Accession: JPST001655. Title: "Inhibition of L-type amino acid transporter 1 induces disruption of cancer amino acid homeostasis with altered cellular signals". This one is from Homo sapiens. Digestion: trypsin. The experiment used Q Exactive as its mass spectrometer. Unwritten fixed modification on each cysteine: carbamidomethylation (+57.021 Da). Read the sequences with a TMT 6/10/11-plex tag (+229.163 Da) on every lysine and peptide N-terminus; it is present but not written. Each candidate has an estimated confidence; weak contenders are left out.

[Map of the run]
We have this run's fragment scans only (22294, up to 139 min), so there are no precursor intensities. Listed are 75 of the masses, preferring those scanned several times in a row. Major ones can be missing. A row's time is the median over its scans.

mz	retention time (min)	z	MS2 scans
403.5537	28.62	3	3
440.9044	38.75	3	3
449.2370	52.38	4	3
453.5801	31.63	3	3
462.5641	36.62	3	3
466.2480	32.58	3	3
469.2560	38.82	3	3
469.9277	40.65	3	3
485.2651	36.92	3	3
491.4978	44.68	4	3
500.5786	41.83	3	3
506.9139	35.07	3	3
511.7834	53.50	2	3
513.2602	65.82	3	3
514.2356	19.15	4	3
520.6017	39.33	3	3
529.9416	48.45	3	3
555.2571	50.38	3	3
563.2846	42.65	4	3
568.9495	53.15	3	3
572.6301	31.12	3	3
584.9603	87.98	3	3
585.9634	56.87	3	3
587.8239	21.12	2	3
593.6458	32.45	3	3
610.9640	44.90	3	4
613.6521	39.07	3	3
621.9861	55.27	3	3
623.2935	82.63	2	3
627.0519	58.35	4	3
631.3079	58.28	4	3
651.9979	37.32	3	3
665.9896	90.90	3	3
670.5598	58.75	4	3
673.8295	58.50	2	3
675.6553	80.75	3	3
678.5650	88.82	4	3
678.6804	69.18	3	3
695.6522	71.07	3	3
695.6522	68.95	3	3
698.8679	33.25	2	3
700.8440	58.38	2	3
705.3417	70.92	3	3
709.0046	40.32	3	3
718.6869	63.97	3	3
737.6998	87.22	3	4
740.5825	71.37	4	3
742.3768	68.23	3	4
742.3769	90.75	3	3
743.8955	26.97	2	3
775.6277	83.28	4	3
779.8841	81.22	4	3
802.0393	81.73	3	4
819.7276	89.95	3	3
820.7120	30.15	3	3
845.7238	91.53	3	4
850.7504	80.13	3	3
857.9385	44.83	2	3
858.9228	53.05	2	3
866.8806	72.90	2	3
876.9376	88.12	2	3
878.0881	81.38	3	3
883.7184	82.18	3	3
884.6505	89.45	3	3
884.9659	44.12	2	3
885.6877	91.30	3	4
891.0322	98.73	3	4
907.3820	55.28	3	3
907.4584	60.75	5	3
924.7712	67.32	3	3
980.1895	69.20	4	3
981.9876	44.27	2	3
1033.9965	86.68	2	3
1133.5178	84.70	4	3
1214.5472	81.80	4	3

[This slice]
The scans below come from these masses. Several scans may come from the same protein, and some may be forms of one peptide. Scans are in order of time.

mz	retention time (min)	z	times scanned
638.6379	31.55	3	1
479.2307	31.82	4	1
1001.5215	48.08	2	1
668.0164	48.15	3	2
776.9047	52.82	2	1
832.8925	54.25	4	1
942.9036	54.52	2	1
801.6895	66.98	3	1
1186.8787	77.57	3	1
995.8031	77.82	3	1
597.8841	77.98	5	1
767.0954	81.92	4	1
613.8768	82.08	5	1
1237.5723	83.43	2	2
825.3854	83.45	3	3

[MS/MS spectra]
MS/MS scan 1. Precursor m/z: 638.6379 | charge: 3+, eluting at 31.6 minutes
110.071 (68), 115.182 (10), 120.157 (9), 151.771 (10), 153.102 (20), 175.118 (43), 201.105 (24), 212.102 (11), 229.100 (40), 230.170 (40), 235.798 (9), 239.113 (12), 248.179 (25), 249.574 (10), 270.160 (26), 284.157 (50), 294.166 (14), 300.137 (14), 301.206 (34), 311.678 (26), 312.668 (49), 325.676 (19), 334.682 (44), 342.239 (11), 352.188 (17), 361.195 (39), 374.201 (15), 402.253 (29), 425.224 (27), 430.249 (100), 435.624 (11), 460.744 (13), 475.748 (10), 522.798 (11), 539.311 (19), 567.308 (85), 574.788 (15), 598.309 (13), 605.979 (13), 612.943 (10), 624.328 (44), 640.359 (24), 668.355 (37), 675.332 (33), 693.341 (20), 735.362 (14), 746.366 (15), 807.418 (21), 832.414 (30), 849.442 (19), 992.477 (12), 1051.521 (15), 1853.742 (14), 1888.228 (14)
Fragment ions: y1 +R 175.118, b1 +A 301.206, b2 +E 430.249, b3 +H 567.308, b3 2+ 284.157, b4 +T 668.355, b4 2+ 334.682, y8-H3PO4 849.442, y8-H3PO4 2+ 425.224, y9-H3PO4 2+ 460.744, y10-H3PO4 1051.521, y11-H3PO4 2+ 574.788, b4-H2O 2+ 325.676, b5-H2O 2+ 374.201, a2 402.253, a3 539.311, a4 640.359, parent-H3PO4 3+ 605.979, PM-CO internal 201.105, PGG internal 212.102, PM internal 229.100, HT internal 239.113, HR internal 294.166, PMA internal 300.137, immonium H 110.071, cleaved tag 230.170
Putative peptide: AEHTPMAPGGS(ph)THRR, toss-up or AEHTPMAPGGST(ph)HRR, long shot
The doubt is over which residue is modified.

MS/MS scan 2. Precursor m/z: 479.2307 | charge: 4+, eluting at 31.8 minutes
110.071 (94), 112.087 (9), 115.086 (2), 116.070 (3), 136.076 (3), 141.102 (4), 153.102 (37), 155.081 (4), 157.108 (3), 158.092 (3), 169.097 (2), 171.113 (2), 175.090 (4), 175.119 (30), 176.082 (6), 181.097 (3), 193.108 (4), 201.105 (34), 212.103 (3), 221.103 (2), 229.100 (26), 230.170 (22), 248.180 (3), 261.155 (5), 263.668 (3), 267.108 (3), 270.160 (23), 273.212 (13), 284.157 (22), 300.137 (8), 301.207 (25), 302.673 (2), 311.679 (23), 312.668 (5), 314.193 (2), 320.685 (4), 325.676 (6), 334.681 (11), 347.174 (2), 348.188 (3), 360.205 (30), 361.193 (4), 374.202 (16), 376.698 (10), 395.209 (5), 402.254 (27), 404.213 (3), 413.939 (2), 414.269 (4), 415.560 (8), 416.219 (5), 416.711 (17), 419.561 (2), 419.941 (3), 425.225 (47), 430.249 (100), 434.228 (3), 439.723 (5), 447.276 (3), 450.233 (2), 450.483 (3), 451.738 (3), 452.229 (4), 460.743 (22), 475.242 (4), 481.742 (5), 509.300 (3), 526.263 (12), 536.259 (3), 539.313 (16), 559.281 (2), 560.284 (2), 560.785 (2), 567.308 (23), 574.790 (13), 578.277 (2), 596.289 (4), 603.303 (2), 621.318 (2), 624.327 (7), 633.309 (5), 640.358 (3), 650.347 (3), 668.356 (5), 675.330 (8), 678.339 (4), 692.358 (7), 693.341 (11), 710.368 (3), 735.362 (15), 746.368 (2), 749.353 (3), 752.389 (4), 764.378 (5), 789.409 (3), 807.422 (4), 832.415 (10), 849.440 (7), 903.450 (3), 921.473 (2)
Fragment ions: y1 +R 175.119, b1 +A 301.207, b2 +E 430.249, b3 +H 567.308, b3 2+ 284.157, b4 +T 668.356, b4 2+ 334.681, b11 2+ 633.309, y1-H2O 157.108, y1-NH3 158.092, y2-NH3 314.193, y6-H3PO4 2+ 348.188, y7-H3PO4 752.389, y7-H3PO4 2+ 376.698, y8-H3PO4 849.440, y8-H3PO4 2+ 425.225, y9-H3PO4 2+ 460.743, y10-H3PO4 2+ 526.263, y11-H3PO4 2+ 574.790, b4-H2O 650.347, b4-H2O 2+ 325.676, b5-H2O 2+ 374.202, b6-H2O 2+ 439.723, b7-H2O 2+ 475.242, a1 273.212, a2 402.254, a3 539.313, a4 640.358, AP-CO internal 141.102, PG internal 155.081, AP internal 169.097, PM-CO internal 201.105, PGG internal 212.103, PM internal 229.100, EH internal 267.108, PMA internal 300.137, immonium H 110.071, immonium R-NH3 112.087, cleaved tag 230.170
Putative peptide: AEHTPMAPGGST(ph)HRR, toss-up or AEHTPMAPGGS(ph)THRR, toss-up
The doubt is over which residue is modified.

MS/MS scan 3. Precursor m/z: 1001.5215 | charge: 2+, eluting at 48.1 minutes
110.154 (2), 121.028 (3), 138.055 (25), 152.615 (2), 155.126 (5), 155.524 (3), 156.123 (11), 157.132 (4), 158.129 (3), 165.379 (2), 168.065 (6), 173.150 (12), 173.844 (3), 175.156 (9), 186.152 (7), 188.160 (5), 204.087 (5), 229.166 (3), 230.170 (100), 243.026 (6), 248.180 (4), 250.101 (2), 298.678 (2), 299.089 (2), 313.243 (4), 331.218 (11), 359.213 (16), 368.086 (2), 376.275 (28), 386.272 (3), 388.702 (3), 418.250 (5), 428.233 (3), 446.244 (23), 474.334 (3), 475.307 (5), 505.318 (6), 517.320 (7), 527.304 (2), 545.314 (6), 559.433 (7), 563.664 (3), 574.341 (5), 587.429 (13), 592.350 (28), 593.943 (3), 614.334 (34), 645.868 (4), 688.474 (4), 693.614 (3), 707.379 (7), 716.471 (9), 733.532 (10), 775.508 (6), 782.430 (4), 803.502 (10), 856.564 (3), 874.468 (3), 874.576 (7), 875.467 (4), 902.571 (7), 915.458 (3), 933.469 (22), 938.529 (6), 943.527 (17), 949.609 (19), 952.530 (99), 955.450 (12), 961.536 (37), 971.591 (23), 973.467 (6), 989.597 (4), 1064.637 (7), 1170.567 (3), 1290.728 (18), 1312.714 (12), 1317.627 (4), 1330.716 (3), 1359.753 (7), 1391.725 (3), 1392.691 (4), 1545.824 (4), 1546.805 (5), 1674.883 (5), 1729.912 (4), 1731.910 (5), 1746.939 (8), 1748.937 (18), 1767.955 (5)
Fragment ions: y1 +K 376.275, y2 +K 733.532, y4 +SE 949.609, y5 +D 1064.637, y7 +PE 1290.728, y7 2+ 645.868, b1 +E 359.213, b2 +S 446.244, b3 +V 545.314, y8-H3PO4 1359.753, b2-H2O 428.233, b3-H2O 527.304, b4-H3PO4 614.334, b7-H3PO4 955.450, a1 331.218, a2 418.250, a3 517.320, parent-H3PO4 2+ 952.530, SEK internal 574.341, PEDSEK internal 915.458, cleaved tag 230.170
Putative peptide: ESVS(ph)PEDSEKK, very likely

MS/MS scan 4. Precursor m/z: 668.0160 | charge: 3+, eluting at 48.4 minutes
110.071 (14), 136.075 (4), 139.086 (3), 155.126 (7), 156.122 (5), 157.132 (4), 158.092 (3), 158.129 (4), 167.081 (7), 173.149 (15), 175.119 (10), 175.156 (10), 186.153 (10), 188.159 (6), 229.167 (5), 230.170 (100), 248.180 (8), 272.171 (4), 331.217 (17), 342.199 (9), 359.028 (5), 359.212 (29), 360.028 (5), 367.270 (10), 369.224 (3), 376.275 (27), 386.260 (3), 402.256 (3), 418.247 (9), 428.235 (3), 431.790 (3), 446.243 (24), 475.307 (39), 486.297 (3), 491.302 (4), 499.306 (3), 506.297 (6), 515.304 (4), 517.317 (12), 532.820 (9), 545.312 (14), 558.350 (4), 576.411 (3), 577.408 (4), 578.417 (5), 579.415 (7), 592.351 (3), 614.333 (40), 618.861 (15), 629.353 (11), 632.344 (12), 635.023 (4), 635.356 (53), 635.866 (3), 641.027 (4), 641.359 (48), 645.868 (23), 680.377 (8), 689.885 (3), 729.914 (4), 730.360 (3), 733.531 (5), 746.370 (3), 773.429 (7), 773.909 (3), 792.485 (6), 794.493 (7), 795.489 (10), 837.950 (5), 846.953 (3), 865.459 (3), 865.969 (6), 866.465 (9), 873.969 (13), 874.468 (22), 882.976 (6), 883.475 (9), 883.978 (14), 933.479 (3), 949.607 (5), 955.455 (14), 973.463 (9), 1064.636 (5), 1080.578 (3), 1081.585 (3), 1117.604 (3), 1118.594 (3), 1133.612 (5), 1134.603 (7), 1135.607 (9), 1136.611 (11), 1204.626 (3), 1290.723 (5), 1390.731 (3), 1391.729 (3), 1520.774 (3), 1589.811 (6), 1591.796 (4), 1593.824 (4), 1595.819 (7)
The same neutral mass as scan 3, at another charge and at about the same time. Shared peaks include that scan's b2, b3, y1, y2, y4, y5, y7 and y7 2+.
Fragment ions: y1 +K 376.275, y2 +K 733.531, y2 2+ 367.270, y3 2+ +E 431.790, y4 +S 949.607, y4 2+ 475.307, y5 +D 1064.636, y5 2+ 532.820, y7 +PE 1290.723, y7 2+ 645.868, b1 +E 359.212, b2 +S 446.243, b3 +V 545.312, y8-H3PO4 2+ 680.377, y9-H3PO4 2+ 729.914, y10-H3PO4 2+ 773.429, b2-H2O 428.235, b4-H3PO4 614.333, b7-H3PO4 955.455, a1 331.217, a2 418.247, a3 517.317, parent-H3PO4 3+ 635.356, cleaved tag 230.170
Putative peptide: ESVS(ph)PEDSEKK, near certain

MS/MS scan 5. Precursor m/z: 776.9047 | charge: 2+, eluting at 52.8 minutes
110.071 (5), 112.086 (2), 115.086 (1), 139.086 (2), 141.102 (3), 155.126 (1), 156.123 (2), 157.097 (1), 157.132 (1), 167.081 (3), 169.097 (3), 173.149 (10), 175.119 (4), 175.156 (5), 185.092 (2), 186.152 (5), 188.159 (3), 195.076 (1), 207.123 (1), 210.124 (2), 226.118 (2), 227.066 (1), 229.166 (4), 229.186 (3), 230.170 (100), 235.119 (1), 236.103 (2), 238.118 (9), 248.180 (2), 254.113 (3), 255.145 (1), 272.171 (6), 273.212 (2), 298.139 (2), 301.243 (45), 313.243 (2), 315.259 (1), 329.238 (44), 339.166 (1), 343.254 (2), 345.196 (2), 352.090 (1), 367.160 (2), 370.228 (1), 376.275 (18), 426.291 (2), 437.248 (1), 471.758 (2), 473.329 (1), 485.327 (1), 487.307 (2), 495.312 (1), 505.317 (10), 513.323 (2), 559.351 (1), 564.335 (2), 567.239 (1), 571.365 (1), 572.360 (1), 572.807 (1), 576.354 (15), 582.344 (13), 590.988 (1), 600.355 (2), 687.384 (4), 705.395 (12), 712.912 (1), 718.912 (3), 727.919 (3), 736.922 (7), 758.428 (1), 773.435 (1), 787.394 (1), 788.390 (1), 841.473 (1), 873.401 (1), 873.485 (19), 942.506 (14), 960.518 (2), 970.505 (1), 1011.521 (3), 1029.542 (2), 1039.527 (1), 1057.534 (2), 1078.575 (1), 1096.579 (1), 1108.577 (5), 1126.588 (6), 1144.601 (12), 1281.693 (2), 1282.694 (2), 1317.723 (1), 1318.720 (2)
Fragment ions: y1 +K 376.275, y2 +E 505.317, y3 +A 576.354, y4 +E 705.395, y6 +PA 873.485, y6 2+ 437.248, b1 +V 329.238, b2 +P 426.291, b3 +S 513.323, y2-H2O 487.307, y4-H2O 687.384, y5-H2O 758.428, y7-H3PO4 942.506, y7-H3PO4 2+ 471.758, y8-H3PO4 1029.542, y9-H3PO4 1126.588, b3-H2O 495.312, b4-H3PO4 582.344, a1 301.243, a3 485.327, parent-H3PO4 2+ 727.919, PA-CO internal 141.102, PS-CO internal 157.097, PS-H2O internal 167.081, PA internal 169.097, PS internal 185.092, PAE internal 298.139, PSS(ph) internal 352.090, cleaved tag 230.170
Putative peptide: VPSS(ph)PAEAEK, near certain

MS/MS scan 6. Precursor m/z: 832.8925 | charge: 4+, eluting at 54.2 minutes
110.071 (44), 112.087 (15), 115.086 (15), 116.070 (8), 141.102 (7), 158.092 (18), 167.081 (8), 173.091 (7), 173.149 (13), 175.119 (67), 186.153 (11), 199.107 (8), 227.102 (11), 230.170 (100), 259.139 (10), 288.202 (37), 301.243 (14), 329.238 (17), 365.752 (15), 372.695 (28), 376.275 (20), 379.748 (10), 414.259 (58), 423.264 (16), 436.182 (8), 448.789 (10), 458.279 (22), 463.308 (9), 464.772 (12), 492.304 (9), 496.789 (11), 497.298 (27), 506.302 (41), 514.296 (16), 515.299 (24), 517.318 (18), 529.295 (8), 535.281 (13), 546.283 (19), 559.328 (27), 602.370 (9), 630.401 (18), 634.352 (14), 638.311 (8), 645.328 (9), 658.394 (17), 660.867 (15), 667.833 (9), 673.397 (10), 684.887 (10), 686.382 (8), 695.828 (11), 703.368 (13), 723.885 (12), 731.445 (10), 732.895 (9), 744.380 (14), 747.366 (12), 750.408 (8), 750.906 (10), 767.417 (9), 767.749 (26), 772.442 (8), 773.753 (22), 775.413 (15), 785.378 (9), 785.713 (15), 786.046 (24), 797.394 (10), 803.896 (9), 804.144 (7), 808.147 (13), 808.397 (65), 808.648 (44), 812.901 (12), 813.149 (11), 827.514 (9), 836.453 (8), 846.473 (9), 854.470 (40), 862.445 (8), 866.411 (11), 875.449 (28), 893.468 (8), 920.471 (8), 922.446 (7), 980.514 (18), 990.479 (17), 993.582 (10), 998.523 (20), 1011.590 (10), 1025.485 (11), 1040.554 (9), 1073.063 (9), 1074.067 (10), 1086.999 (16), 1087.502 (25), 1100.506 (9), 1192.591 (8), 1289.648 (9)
Fragment ions: y1 +R 175.119, y5 535.281, y6 +V 634.352, b1 +V 329.238, b2 +E 458.279, b3 +T 559.328, b4 +V 658.394, b5 +N 772.442, b6 2+ +R 464.772, b7 2+ +E 529.295, b10 2+ +PLT 684.887, b11 2+ +M 750.408, b13 2+ +HS 862.445, b18 3+ 785.378, y1-NH3 158.092, y2-NH3 259.139, y7-H3PO4 703.368, y9-H3PO4 875.449, y10-H3PO4 990.479, y13-H3PO4 2+ 695.828, b7-NH3 1040.554, a1 301.243, a4 630.401, immonium H 110.071, immonium R-NH3 112.087, cleaved tag 230.170, b11 2+ iso1 750.906, b18 3+ iso1 785.713, b18 3+ iso2 786.046
Putative peptide: VETVNREPLTMHSDREDDTAS(ph)VSTATR at M+2, very likely

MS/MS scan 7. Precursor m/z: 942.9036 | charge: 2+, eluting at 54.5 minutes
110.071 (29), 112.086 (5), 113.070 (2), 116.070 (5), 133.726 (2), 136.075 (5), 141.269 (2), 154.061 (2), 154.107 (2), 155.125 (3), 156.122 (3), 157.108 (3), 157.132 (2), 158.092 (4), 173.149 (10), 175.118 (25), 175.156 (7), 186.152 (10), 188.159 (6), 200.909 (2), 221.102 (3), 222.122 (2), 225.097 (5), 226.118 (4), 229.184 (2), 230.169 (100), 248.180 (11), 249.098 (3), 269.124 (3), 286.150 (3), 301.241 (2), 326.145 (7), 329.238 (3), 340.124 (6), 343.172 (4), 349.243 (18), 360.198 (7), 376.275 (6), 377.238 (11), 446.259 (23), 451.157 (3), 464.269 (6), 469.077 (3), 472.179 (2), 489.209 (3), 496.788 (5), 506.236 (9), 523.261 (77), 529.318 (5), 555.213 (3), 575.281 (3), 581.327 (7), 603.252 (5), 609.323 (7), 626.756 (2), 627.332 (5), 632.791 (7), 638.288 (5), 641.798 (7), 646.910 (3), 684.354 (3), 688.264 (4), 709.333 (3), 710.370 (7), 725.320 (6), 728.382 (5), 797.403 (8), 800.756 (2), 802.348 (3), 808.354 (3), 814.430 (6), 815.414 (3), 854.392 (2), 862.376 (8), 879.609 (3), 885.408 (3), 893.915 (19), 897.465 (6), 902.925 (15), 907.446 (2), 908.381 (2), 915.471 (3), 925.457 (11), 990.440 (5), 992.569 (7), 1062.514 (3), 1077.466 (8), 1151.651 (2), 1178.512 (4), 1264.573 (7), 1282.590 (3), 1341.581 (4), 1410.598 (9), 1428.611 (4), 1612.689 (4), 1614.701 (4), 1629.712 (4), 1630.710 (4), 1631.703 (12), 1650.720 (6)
Fragment ions: y1 +R 175.118, y3 +GQ 360.198, y4 +Y 523.261, y5 +D 638.288, y6 +S 725.320, y7 +H 862.376, y8 +Q 990.440, y9 +S 1077.466, y10 +T 1178.512, y11 +Y 1341.581, b1 +F 377.238, b4 +S(ph)YT 808.354, y1-H2O 157.108, y1-NH3 158.092, y2-NH3 286.150, y3-NH3 343.172, y4-NH3 506.236, y12-H3PO4 1410.598, b2-H3PO4 446.259, b3-H3PO4 609.323, b4-H3PO4 710.370, b5-H3PO4 797.403, b6-H3PO4 925.457, b7-H3PO4 1062.514, b8-H3PO4 2+ 575.281, b9-H3PO4 1264.573, b9-H3PO4 2+ 632.791, a1 349.243, parent-H3PO4 2+ 893.915, HS internal 225.097, HSD internal 340.124, immonium H 110.071, immonium R-NH3 112.086, immonium Y 136.075, cleaved tag 230.169
Putative peptide: FS(ph)YTSQHSDYGQR, likely or FSYT(ph)SQHSDYGQR, long shot or FSYTS(ph)QHSDYGQR, long shot
The doubt is over which residue is modified.

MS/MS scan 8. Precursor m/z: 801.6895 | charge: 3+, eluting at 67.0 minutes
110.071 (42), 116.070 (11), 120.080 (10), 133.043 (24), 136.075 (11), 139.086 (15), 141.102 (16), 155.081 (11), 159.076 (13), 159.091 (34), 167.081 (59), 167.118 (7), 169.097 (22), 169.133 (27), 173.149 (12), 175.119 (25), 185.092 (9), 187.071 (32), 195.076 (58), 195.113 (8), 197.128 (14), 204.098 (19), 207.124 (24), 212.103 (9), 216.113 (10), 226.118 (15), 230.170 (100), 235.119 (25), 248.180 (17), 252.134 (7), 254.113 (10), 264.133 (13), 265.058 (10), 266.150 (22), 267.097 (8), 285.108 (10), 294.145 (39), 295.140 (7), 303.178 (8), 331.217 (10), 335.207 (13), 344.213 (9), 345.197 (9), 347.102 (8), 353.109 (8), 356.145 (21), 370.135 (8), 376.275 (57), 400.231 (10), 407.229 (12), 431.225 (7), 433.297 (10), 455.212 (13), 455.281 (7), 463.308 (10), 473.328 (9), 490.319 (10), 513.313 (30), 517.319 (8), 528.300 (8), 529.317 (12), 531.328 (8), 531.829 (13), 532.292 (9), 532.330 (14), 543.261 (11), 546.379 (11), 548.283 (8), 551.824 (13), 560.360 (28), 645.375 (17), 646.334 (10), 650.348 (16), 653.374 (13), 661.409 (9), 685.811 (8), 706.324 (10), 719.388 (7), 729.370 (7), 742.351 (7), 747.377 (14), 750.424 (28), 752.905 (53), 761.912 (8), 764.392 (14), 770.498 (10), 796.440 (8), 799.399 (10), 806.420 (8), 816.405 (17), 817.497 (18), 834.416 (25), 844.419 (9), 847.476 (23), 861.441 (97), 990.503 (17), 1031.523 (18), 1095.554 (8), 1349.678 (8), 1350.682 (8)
Fragment ions: y1 +R 175.119, y2 +Q 303.178, y4 +PL 513.313, b1 +N 344.213, b3 +ST 532.292, b5 +GG 646.334, b6 +T 747.377, b7 +S 834.416, b9 +VG 990.503, y6-H3PO4 653.374, y7-H3PO4 750.424, y8-H3PO4 847.476, b6-H2O 729.370, b7-H2O 816.405, a6 719.388, a7 806.420, immonium W 159.091, cleaved tag 230.170
Putative peptide: NSTGGTSVGWDS(ph)PPAS(ph)PLQR, near certain

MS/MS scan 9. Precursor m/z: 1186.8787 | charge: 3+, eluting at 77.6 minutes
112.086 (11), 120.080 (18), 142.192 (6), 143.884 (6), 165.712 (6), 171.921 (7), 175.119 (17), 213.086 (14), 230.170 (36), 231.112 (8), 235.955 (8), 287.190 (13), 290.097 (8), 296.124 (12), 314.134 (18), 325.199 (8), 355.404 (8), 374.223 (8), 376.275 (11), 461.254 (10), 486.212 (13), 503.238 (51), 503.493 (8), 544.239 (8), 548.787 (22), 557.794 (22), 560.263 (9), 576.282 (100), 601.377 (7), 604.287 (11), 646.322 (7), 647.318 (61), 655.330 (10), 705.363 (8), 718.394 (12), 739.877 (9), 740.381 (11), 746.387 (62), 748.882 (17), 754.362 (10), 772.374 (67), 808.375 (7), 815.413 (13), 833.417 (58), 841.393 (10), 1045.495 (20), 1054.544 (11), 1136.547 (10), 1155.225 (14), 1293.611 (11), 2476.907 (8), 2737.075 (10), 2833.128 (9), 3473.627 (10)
Fragment ions: y1 +R 175.119, y4 +PAC 503.238, y5 +T 604.287, y7 +PA 772.374, b1 +G 287.190, b2 +S 374.223, b3 +S 461.254, b4 +D 576.282, b5 +A 647.318, b6 +V 746.387, b7 +S 833.417, b9 +PD 1045.495, b11 +TF 1293.611, y4-NH3 486.212, y7-H2O 754.362, y8-H3PO4 841.393, y10-H3PO4 2+ 548.787, y14-H3PO4 2+ 739.877, b7-H2O 815.413, a6 718.394, PD internal 213.086, SSD internal 290.097, PDT-H2O internal 296.124, PDT internal 314.134, immonium R-NH3 112.086, immonium F 120.080, cleaved tag 230.170, y14-H3PO4 2+ iso1 740.381
Putative peptide: GSSDAVSPDTFTAEVSSDAVPDVRS(ph)PATPACR, very likely

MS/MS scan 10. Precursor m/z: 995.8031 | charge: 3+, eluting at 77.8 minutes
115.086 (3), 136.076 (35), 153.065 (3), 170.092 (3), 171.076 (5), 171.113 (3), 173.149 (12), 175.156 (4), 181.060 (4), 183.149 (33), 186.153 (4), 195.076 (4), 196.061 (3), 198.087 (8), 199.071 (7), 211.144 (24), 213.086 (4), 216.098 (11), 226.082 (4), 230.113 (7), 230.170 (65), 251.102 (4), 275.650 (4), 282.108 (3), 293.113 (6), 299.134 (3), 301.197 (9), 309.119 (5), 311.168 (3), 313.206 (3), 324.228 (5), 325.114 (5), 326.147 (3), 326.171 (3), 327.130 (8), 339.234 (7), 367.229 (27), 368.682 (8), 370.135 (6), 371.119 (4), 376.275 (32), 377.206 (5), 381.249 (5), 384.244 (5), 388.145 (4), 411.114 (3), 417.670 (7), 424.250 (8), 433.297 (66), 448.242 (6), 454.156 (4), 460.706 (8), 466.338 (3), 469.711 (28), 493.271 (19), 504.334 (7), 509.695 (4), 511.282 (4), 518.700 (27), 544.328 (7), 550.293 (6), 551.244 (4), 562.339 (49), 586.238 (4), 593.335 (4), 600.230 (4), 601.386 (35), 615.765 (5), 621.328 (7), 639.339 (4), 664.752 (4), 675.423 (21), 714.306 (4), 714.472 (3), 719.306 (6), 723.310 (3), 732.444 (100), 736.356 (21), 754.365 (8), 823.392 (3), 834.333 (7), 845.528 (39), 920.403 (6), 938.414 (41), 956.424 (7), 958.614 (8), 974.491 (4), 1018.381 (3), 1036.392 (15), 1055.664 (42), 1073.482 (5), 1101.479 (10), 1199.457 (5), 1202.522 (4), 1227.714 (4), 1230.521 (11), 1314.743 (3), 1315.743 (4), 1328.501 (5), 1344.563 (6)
Fragment ions: y1 +K 376.275, y2 +G 433.297, y3 +E 562.339, y4 +L 675.423, y5 +G 732.444, y6 +L 845.528, y7 +L 958.614, y8 +P 1055.664, y10 +GD 1227.714, y11 +S 1314.743, b1 +H 367.229, b2 +G 424.250, b5 +S(ph)GA 719.306, b6 +D 834.333, b6 2+ 417.670, b8 +SD 1036.392, b8 2+ 518.700, b9 +Y 1199.457, b9 2+ 600.230, b10 +E 1328.501, b10 2+ 664.752, y3-H2O 544.328, b3-H3PO4 493.271, b4-H3PO4 550.293, b4-H3PO4 2+ 275.650, b5-H3PO4 621.328, b5-H3PO4 2+ 311.168, b6-H3PO4 736.356, b6-H3PO4 2+ 368.682, b7-H3PO4 823.392, b8-H3PO4 938.414, b8-H2O 1018.381, b8-H3PO4 2+ 469.711, b8-H2O 2+ 509.695, b9-H3PO4 1101.479, b9-H3PO4 2+ 551.244, b10-H3PO4 1230.521, b10-H3PO4 2+ 615.765, b11-H3PO4 1344.563, b12-H3PO4 2+ 723.310, a1 339.234, LG internal 171.113, PL-CO internal 183.149, NT-H2O internal 198.087, PL internal 211.144, DP internal 213.086, NT internal 216.098, TQ internal 230.113, YE internal 293.113, PLL internal 324.228, DPL internal 326.171, PLLG internal 381.249, QSGD internal 388.145, immonium Y 136.076, cleaved tag 230.170, y11 iso1 1315.743
Putative peptide: HGS(ph)GADSDYENTQSGDPLLGLEGK, near certain

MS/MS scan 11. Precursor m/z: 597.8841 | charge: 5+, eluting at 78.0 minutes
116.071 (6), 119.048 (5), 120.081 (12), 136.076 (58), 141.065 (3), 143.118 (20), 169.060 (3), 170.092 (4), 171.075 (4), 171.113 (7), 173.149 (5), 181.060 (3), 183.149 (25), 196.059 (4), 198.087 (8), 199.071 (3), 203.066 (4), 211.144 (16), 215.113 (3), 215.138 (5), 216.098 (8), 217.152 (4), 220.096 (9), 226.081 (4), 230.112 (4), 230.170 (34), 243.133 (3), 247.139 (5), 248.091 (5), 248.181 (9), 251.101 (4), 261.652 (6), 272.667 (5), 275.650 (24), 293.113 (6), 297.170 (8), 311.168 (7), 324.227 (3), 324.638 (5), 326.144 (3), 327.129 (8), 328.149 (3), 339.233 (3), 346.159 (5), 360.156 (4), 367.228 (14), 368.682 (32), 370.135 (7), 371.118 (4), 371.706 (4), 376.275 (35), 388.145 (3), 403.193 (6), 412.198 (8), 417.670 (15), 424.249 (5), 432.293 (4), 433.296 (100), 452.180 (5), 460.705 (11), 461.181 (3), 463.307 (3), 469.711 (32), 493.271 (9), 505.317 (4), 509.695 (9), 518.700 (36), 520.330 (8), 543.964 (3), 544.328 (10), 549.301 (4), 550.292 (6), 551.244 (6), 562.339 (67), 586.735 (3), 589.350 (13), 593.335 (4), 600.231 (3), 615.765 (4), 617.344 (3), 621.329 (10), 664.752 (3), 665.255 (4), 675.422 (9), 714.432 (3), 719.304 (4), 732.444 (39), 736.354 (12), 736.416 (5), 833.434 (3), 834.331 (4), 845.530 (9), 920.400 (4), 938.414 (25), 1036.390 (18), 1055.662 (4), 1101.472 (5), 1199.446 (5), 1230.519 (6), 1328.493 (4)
The same neutral mass as scan 10, in a different charge state and at about the same time. The peaks in common include that scan's b10 2+, y1, y2, y3, y4, y5, y6 and y8.
Fragment ions: y1 +K 376.275, y2 +G 433.296, y2 2+ 217.152, y3 +E 562.339, y4 +L 675.422, y5 +G 732.444, y6 +L 845.530, y8 +PL 1055.662, b1 +H 367.228, b2 +G 424.249, b4 2+ +S(ph)G 324.638, b5 +A 719.304, b5 2+ 360.156, b6 +D 834.331, b6 2+ 417.670, b7 2+ +S 461.181, b8 +D 1036.390, b8 2+ 518.700, b9 +Y 1199.446, b9 2+ 600.231, b10 +E 1328.493, b10 2+ 664.752, y3-H2O 544.328, y3-H2O 2+ 272.667, y5-H2O 714.432, b3-H3PO4 493.271, b3-H3PO4 2+ 247.139, b4-H3PO4 550.292, b4-H3PO4 2+ 275.650, b5-H3PO4 621.329, b5-H3PO4 2+ 311.168, b6-H3PO4 736.354, b6-H3PO4 2+ 368.682, b7-H3PO4 2+ 412.198, b7-H2O 2+ 452.180, b8-H3PO4 938.414, b8-H3PO4 2+ 469.711, b8-H2O 2+ 509.695, b9-H3PO4 1101.472, b9-H3PO4 2+ 551.244, b10-H3PO4 1230.519, b10-H3PO4 2+ 615.765, a1 339.233, LG-CO internal 143.118, LG internal 171.113, PL-CO internal 183.149, NT-H2O internal 198.087, DS internal 203.066, PL internal 211.144, LE-CO internal 215.138, NT internal 216.098, TQ internal 230.112, LE internal 243.133, YE internal 293.113, PLL internal 324.227, QSGD internal 388.145, immonium Y 136.076, cleaved tag 230.170, b10 2+ iso1 665.255
Putative peptide: HGS(ph)GADSDYENTQSGDPLLGLEGK, near certain

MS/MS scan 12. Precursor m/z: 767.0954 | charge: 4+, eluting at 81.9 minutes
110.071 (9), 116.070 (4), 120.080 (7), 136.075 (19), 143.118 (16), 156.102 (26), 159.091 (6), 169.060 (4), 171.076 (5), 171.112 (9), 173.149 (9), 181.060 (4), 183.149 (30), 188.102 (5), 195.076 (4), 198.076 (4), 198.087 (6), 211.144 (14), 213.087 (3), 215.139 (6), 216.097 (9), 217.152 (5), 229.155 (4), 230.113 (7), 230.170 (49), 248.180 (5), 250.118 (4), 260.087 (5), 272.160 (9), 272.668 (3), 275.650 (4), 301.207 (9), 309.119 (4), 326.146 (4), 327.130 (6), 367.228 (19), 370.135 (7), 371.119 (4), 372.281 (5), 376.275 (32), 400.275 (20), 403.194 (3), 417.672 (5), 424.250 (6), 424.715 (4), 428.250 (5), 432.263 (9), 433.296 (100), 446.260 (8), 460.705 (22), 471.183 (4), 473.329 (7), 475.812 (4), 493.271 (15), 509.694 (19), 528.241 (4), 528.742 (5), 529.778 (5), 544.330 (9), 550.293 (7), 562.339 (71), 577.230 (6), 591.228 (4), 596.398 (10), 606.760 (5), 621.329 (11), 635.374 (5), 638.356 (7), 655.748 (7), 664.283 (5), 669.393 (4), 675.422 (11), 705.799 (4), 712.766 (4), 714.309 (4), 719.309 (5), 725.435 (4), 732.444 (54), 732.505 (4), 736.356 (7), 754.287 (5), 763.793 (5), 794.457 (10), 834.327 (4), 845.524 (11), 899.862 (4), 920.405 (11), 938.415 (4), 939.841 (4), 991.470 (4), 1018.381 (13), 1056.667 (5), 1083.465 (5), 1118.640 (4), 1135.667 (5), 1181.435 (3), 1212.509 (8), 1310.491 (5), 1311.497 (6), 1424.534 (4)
Against scan 10, the neutral mass is about 79.97 Da heavier. Shared peaks include scan 10's b6, b6 2+, y1, y2, y3, y4, y5 and y6.
Fragment ions: y1 +K 376.275, y2 +G 433.296, y2 2+ 217.152, y3 +E 562.339, y4 +L 675.422, y5 +G 732.444, y6 +L 845.524, b1 +H 367.228, b2 +G 424.250, b5 +S(ph)GA 719.309, b6 +D 834.327, b6 2+ 417.672, y3-H2O 544.330, y3-H2O 2+ 272.668, b3-H3PO4 493.271, b4-H3PO4 550.293, b4-H3PO4 2+ 275.650, b5-H3PO4 621.329, b6-H3PO4 736.356, b8-H3PO4 1018.381, b8-H3PO4 2+ 509.694, b9-H3PO4 1181.435, b9-H3PO4 2+ 591.228, b10-H3PO4 1310.491, b10-H3PO4 2+ 655.748, b11-H3PO4 1424.534, b11-H3PO4 2+ 712.766, LG-CO internal 143.118, LG internal 171.112, PL-CO internal 183.149, NT-CO internal 188.102, NT-H2O internal 198.087, PL internal 211.144, DP internal 213.087, NT internal 216.097, TQ internal 230.113, SGD internal 260.087, immonium H 110.071, immonium Y 136.075, cleaved tag 230.170, b10-H3PO4 iso1 1311.497
Putative peptide: HGS(ph)GADS(ph)DYENTQSGDPLLGLEGK, near certain

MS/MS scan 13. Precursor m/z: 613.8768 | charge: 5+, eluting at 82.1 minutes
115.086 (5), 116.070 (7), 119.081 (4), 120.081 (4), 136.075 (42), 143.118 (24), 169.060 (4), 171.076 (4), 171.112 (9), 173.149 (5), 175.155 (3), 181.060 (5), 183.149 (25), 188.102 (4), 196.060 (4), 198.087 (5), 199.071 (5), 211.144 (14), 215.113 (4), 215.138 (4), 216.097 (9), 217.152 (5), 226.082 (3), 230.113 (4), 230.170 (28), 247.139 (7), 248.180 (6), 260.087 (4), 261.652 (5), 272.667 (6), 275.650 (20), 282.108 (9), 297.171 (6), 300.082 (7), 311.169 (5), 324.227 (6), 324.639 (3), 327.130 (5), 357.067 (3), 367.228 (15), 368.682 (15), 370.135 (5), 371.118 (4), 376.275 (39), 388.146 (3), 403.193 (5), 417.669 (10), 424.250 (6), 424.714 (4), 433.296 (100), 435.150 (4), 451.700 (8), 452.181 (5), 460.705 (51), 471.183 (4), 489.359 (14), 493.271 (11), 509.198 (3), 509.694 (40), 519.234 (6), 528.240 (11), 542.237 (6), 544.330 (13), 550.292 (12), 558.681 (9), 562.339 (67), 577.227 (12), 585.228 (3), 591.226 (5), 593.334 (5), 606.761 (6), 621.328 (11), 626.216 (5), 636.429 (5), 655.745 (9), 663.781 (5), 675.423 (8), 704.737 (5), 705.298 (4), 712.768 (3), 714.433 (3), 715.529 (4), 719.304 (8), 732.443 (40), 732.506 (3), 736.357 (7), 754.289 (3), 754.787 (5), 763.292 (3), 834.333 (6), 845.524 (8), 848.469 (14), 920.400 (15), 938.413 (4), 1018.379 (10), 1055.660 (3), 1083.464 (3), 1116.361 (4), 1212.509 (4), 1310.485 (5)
The same neutral mass as scan 12, in a different charge state and at about the same time. The peaks in common include that scan's b6 2+, y1, y2, y2 2+, y3, y4, y5 and y6.
Fragment ions: y1 +K 376.275, y2 +G 433.296, y2 2+ 217.152, y3 +E 562.339, y4 +L 675.423, y5 +G 732.443, y6 +L 845.524, y8 +PL 1055.660, b1 +H 367.228, b2 +G 424.250, b4 2+ +S(ph)G 324.639, b5 +A 719.304, b6 +D 834.333, b6 2+ 417.669, b8 +S(ph)D 1116.361, b8 2+ 558.681, b10 2+ +YE 704.737, y3-H2O 544.330, y3-H2O 2+ 272.667, y5-H2O 714.433, b3-H3PO4 493.271, b3-H3PO4 2+ 247.139, b4-H3PO4 550.292, b4-H3PO4 2+ 275.650, b5-H3PO4 621.328, b5-H3PO4 2+ 311.169, b6-H3PO4 736.357, b6-H3PO4 2+ 368.682, b7-H3PO4 2+ 452.181, b8-H3PO4 1018.379, b8-H3PO4 2+ 509.694, b9-H3PO4 2+ 591.226, b10-H3PO4 1310.485, b10-H3PO4 2+ 655.745, b11-H3PO4 2+ 712.768, b12-H3PO4 2+ 763.292, LG-CO internal 143.118, LG internal 171.112, PL-CO internal 183.149, NT-CO internal 188.102, NT-H2O internal 198.087, PL internal 211.144, NT internal 216.097, TQ internal 230.113, SGD internal 260.087, PLL internal 324.227, QSGD internal 388.146, immonium Y 136.075, cleaved tag 230.170
Putative peptide: HGS(ph)GADS(ph)DYENTQSGDPLLGLEGK, near certain

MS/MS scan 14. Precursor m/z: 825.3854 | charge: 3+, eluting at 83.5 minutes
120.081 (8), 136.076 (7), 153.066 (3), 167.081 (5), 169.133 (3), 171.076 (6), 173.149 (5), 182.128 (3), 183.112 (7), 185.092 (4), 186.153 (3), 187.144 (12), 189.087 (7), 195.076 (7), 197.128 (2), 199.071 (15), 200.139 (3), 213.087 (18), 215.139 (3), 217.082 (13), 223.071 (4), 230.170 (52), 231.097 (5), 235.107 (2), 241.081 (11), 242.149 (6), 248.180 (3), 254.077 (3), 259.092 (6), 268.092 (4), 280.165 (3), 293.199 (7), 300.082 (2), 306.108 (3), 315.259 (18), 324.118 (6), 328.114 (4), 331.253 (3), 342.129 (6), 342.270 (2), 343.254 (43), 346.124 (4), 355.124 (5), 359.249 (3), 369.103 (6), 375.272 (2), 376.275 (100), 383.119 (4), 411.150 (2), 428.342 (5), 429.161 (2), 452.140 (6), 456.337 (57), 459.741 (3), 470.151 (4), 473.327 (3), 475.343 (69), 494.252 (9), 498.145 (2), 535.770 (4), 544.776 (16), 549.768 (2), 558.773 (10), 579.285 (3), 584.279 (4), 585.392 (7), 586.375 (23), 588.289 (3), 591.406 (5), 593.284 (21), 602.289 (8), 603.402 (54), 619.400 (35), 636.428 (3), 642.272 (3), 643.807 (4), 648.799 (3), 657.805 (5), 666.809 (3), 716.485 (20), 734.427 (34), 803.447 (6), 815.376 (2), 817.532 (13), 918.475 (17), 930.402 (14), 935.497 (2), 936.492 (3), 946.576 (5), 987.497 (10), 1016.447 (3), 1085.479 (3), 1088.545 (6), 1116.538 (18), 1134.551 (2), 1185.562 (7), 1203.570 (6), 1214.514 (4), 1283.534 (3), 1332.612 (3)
Fragment ions: y1 +K 376.275, y2 +V 475.343, y3 +Q 603.402, y4 +L 716.485, y5 +T 817.532, y6 +E 946.576, b1 +I 343.254, b2 +I 456.337, b3 +Y 619.400, b4 +D 734.427, b6 +S(ph)D 1016.447, y1-NH3 359.249, y3-H2O 585.392, y3-NH3 586.375, b5-H3PO4 803.447, b6-H3PO4 918.475, b7-H2O 1085.479, b8-H3PO4 1134.551, b8-H2O 1214.514, a1 315.259, a2 428.342, a3 591.406, TL-CO internal 187.144, SE-CO internal 189.087, TL-H2O internal 197.128, SE-H2O internal 199.071, ET-H2O internal 213.087, TL internal 215.139, SE internal 217.082, ET internal 231.097, EE-H2O internal 241.081, LQ internal 242.149, EE internal 259.092, immonium Y 136.076, cleaved tag 230.170
Putative peptide: IIYDS(ph)DSES(ph)EETLQVK, toss-up or IIYDS(ph)DS(ph)ESEETLQVK, toss-up
The doubt is over which residue is modified.

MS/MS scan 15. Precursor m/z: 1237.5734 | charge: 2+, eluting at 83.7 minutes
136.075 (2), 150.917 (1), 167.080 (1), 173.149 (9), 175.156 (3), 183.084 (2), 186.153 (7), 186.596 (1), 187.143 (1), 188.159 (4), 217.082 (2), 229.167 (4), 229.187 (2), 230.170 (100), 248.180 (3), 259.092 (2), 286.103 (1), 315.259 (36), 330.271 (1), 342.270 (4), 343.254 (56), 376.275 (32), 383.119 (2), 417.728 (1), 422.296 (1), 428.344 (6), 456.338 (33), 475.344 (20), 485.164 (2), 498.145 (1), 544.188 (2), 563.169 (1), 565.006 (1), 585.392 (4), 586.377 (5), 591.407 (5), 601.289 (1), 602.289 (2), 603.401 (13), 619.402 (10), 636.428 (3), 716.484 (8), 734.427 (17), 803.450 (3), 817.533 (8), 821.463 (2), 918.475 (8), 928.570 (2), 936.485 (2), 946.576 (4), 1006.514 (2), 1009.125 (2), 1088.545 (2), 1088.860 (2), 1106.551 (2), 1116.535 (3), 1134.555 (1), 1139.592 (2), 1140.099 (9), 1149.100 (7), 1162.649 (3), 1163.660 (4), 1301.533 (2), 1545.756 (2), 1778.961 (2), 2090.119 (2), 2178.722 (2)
Fragment ions: y1 +K 376.275, y2 +V 475.344, y3 +Q 603.401, y4 +L 716.484, y5 +T 817.533, y6 +E 946.576, b1 +I 343.254, b2 +I 456.338, b3 +Y 619.402, b4 +D 734.427, b5 +S 821.463, b6 +D 936.485, y3-H2O 585.392, y3-NH3 586.377, y6-H2O 928.570, b5-H2O 803.450, b6-H2O 918.475, b8-H3PO4 1134.555, a1 315.259, a2 428.344, a3 591.407, EE internal 259.092, immonium Y 136.075, cleaved tag 230.170
Putative peptide: IIYDSDS(ph)ES(ph)EETLQVK, very likely

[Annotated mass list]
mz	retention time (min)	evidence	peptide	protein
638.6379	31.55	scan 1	AEHTPMAPGGS(ph)THRR (site uncertain)	GIT1
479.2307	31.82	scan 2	AEHTPMAPGGST(ph)HRR (site uncertain)	GIT1
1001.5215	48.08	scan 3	ESVS(ph)PEDSEKK	RFC1
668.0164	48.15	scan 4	ESVS(ph)PEDSEKK	RFC1
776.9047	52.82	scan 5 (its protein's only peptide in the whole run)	VPSS(ph)PAEAEK	TUT4 (rests on one peptide)
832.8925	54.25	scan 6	VETVNREPLTMHSDREDDTAS(ph)VSTATR at M+2	KIRREL1
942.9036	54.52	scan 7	FS(ph)YTSQHSDYGQR (site uncertain)	KIRREL1
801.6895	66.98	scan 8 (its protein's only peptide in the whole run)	NSTGGTSVGWDS(ph)PPAS(ph)PLQR	SNTA1 (rests on one peptide)
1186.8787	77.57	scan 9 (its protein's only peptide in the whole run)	GSSDAVSPDTFTAEVSSDAVPDVRS(ph)PATPACR	CDCA2 (rests on one peptide)
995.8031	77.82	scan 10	HGS(ph)GADSDYENTQSGDPLLGLEGK	GIT1
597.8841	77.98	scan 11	HGS(ph)GADSDYENTQSGDPLLGLEGK	GIT1
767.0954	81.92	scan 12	HGS(ph)GADS(ph)DYENTQSGDPLLGLEGK	GIT1
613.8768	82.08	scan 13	HGS(ph)GADS(ph)DYENTQSGDPLLGLEGK	GIT1
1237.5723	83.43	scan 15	IIYDSDS(ph)ES(ph)EETLQVK	RFC1
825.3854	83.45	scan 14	IIYDS(ph)DSES(ph)EETLQVK (site uncertain)	RFC1

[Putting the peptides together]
- Scans 1, 2, 10, 11, 12 and 13: 2 peptides of ARF GTPase-activating protein GIT1 (GIT1, Q9Y2X7). These scans cover residues 488-502 and 590-613 of its 761 residues.
- Scans 3, 4, 14 and 15: 2 peptides of Replication factor C subunit 1 (RFC1, P35251). These scans cover residues 65-80 and 365-375 of its 1148 residues.
- Scans 6 and 7: 2 peptides of Kin of IRRE-like protein 1 (KIRREL1, Q96J84). These scans cover residues 540-566 and 736-748 of its 757 residues.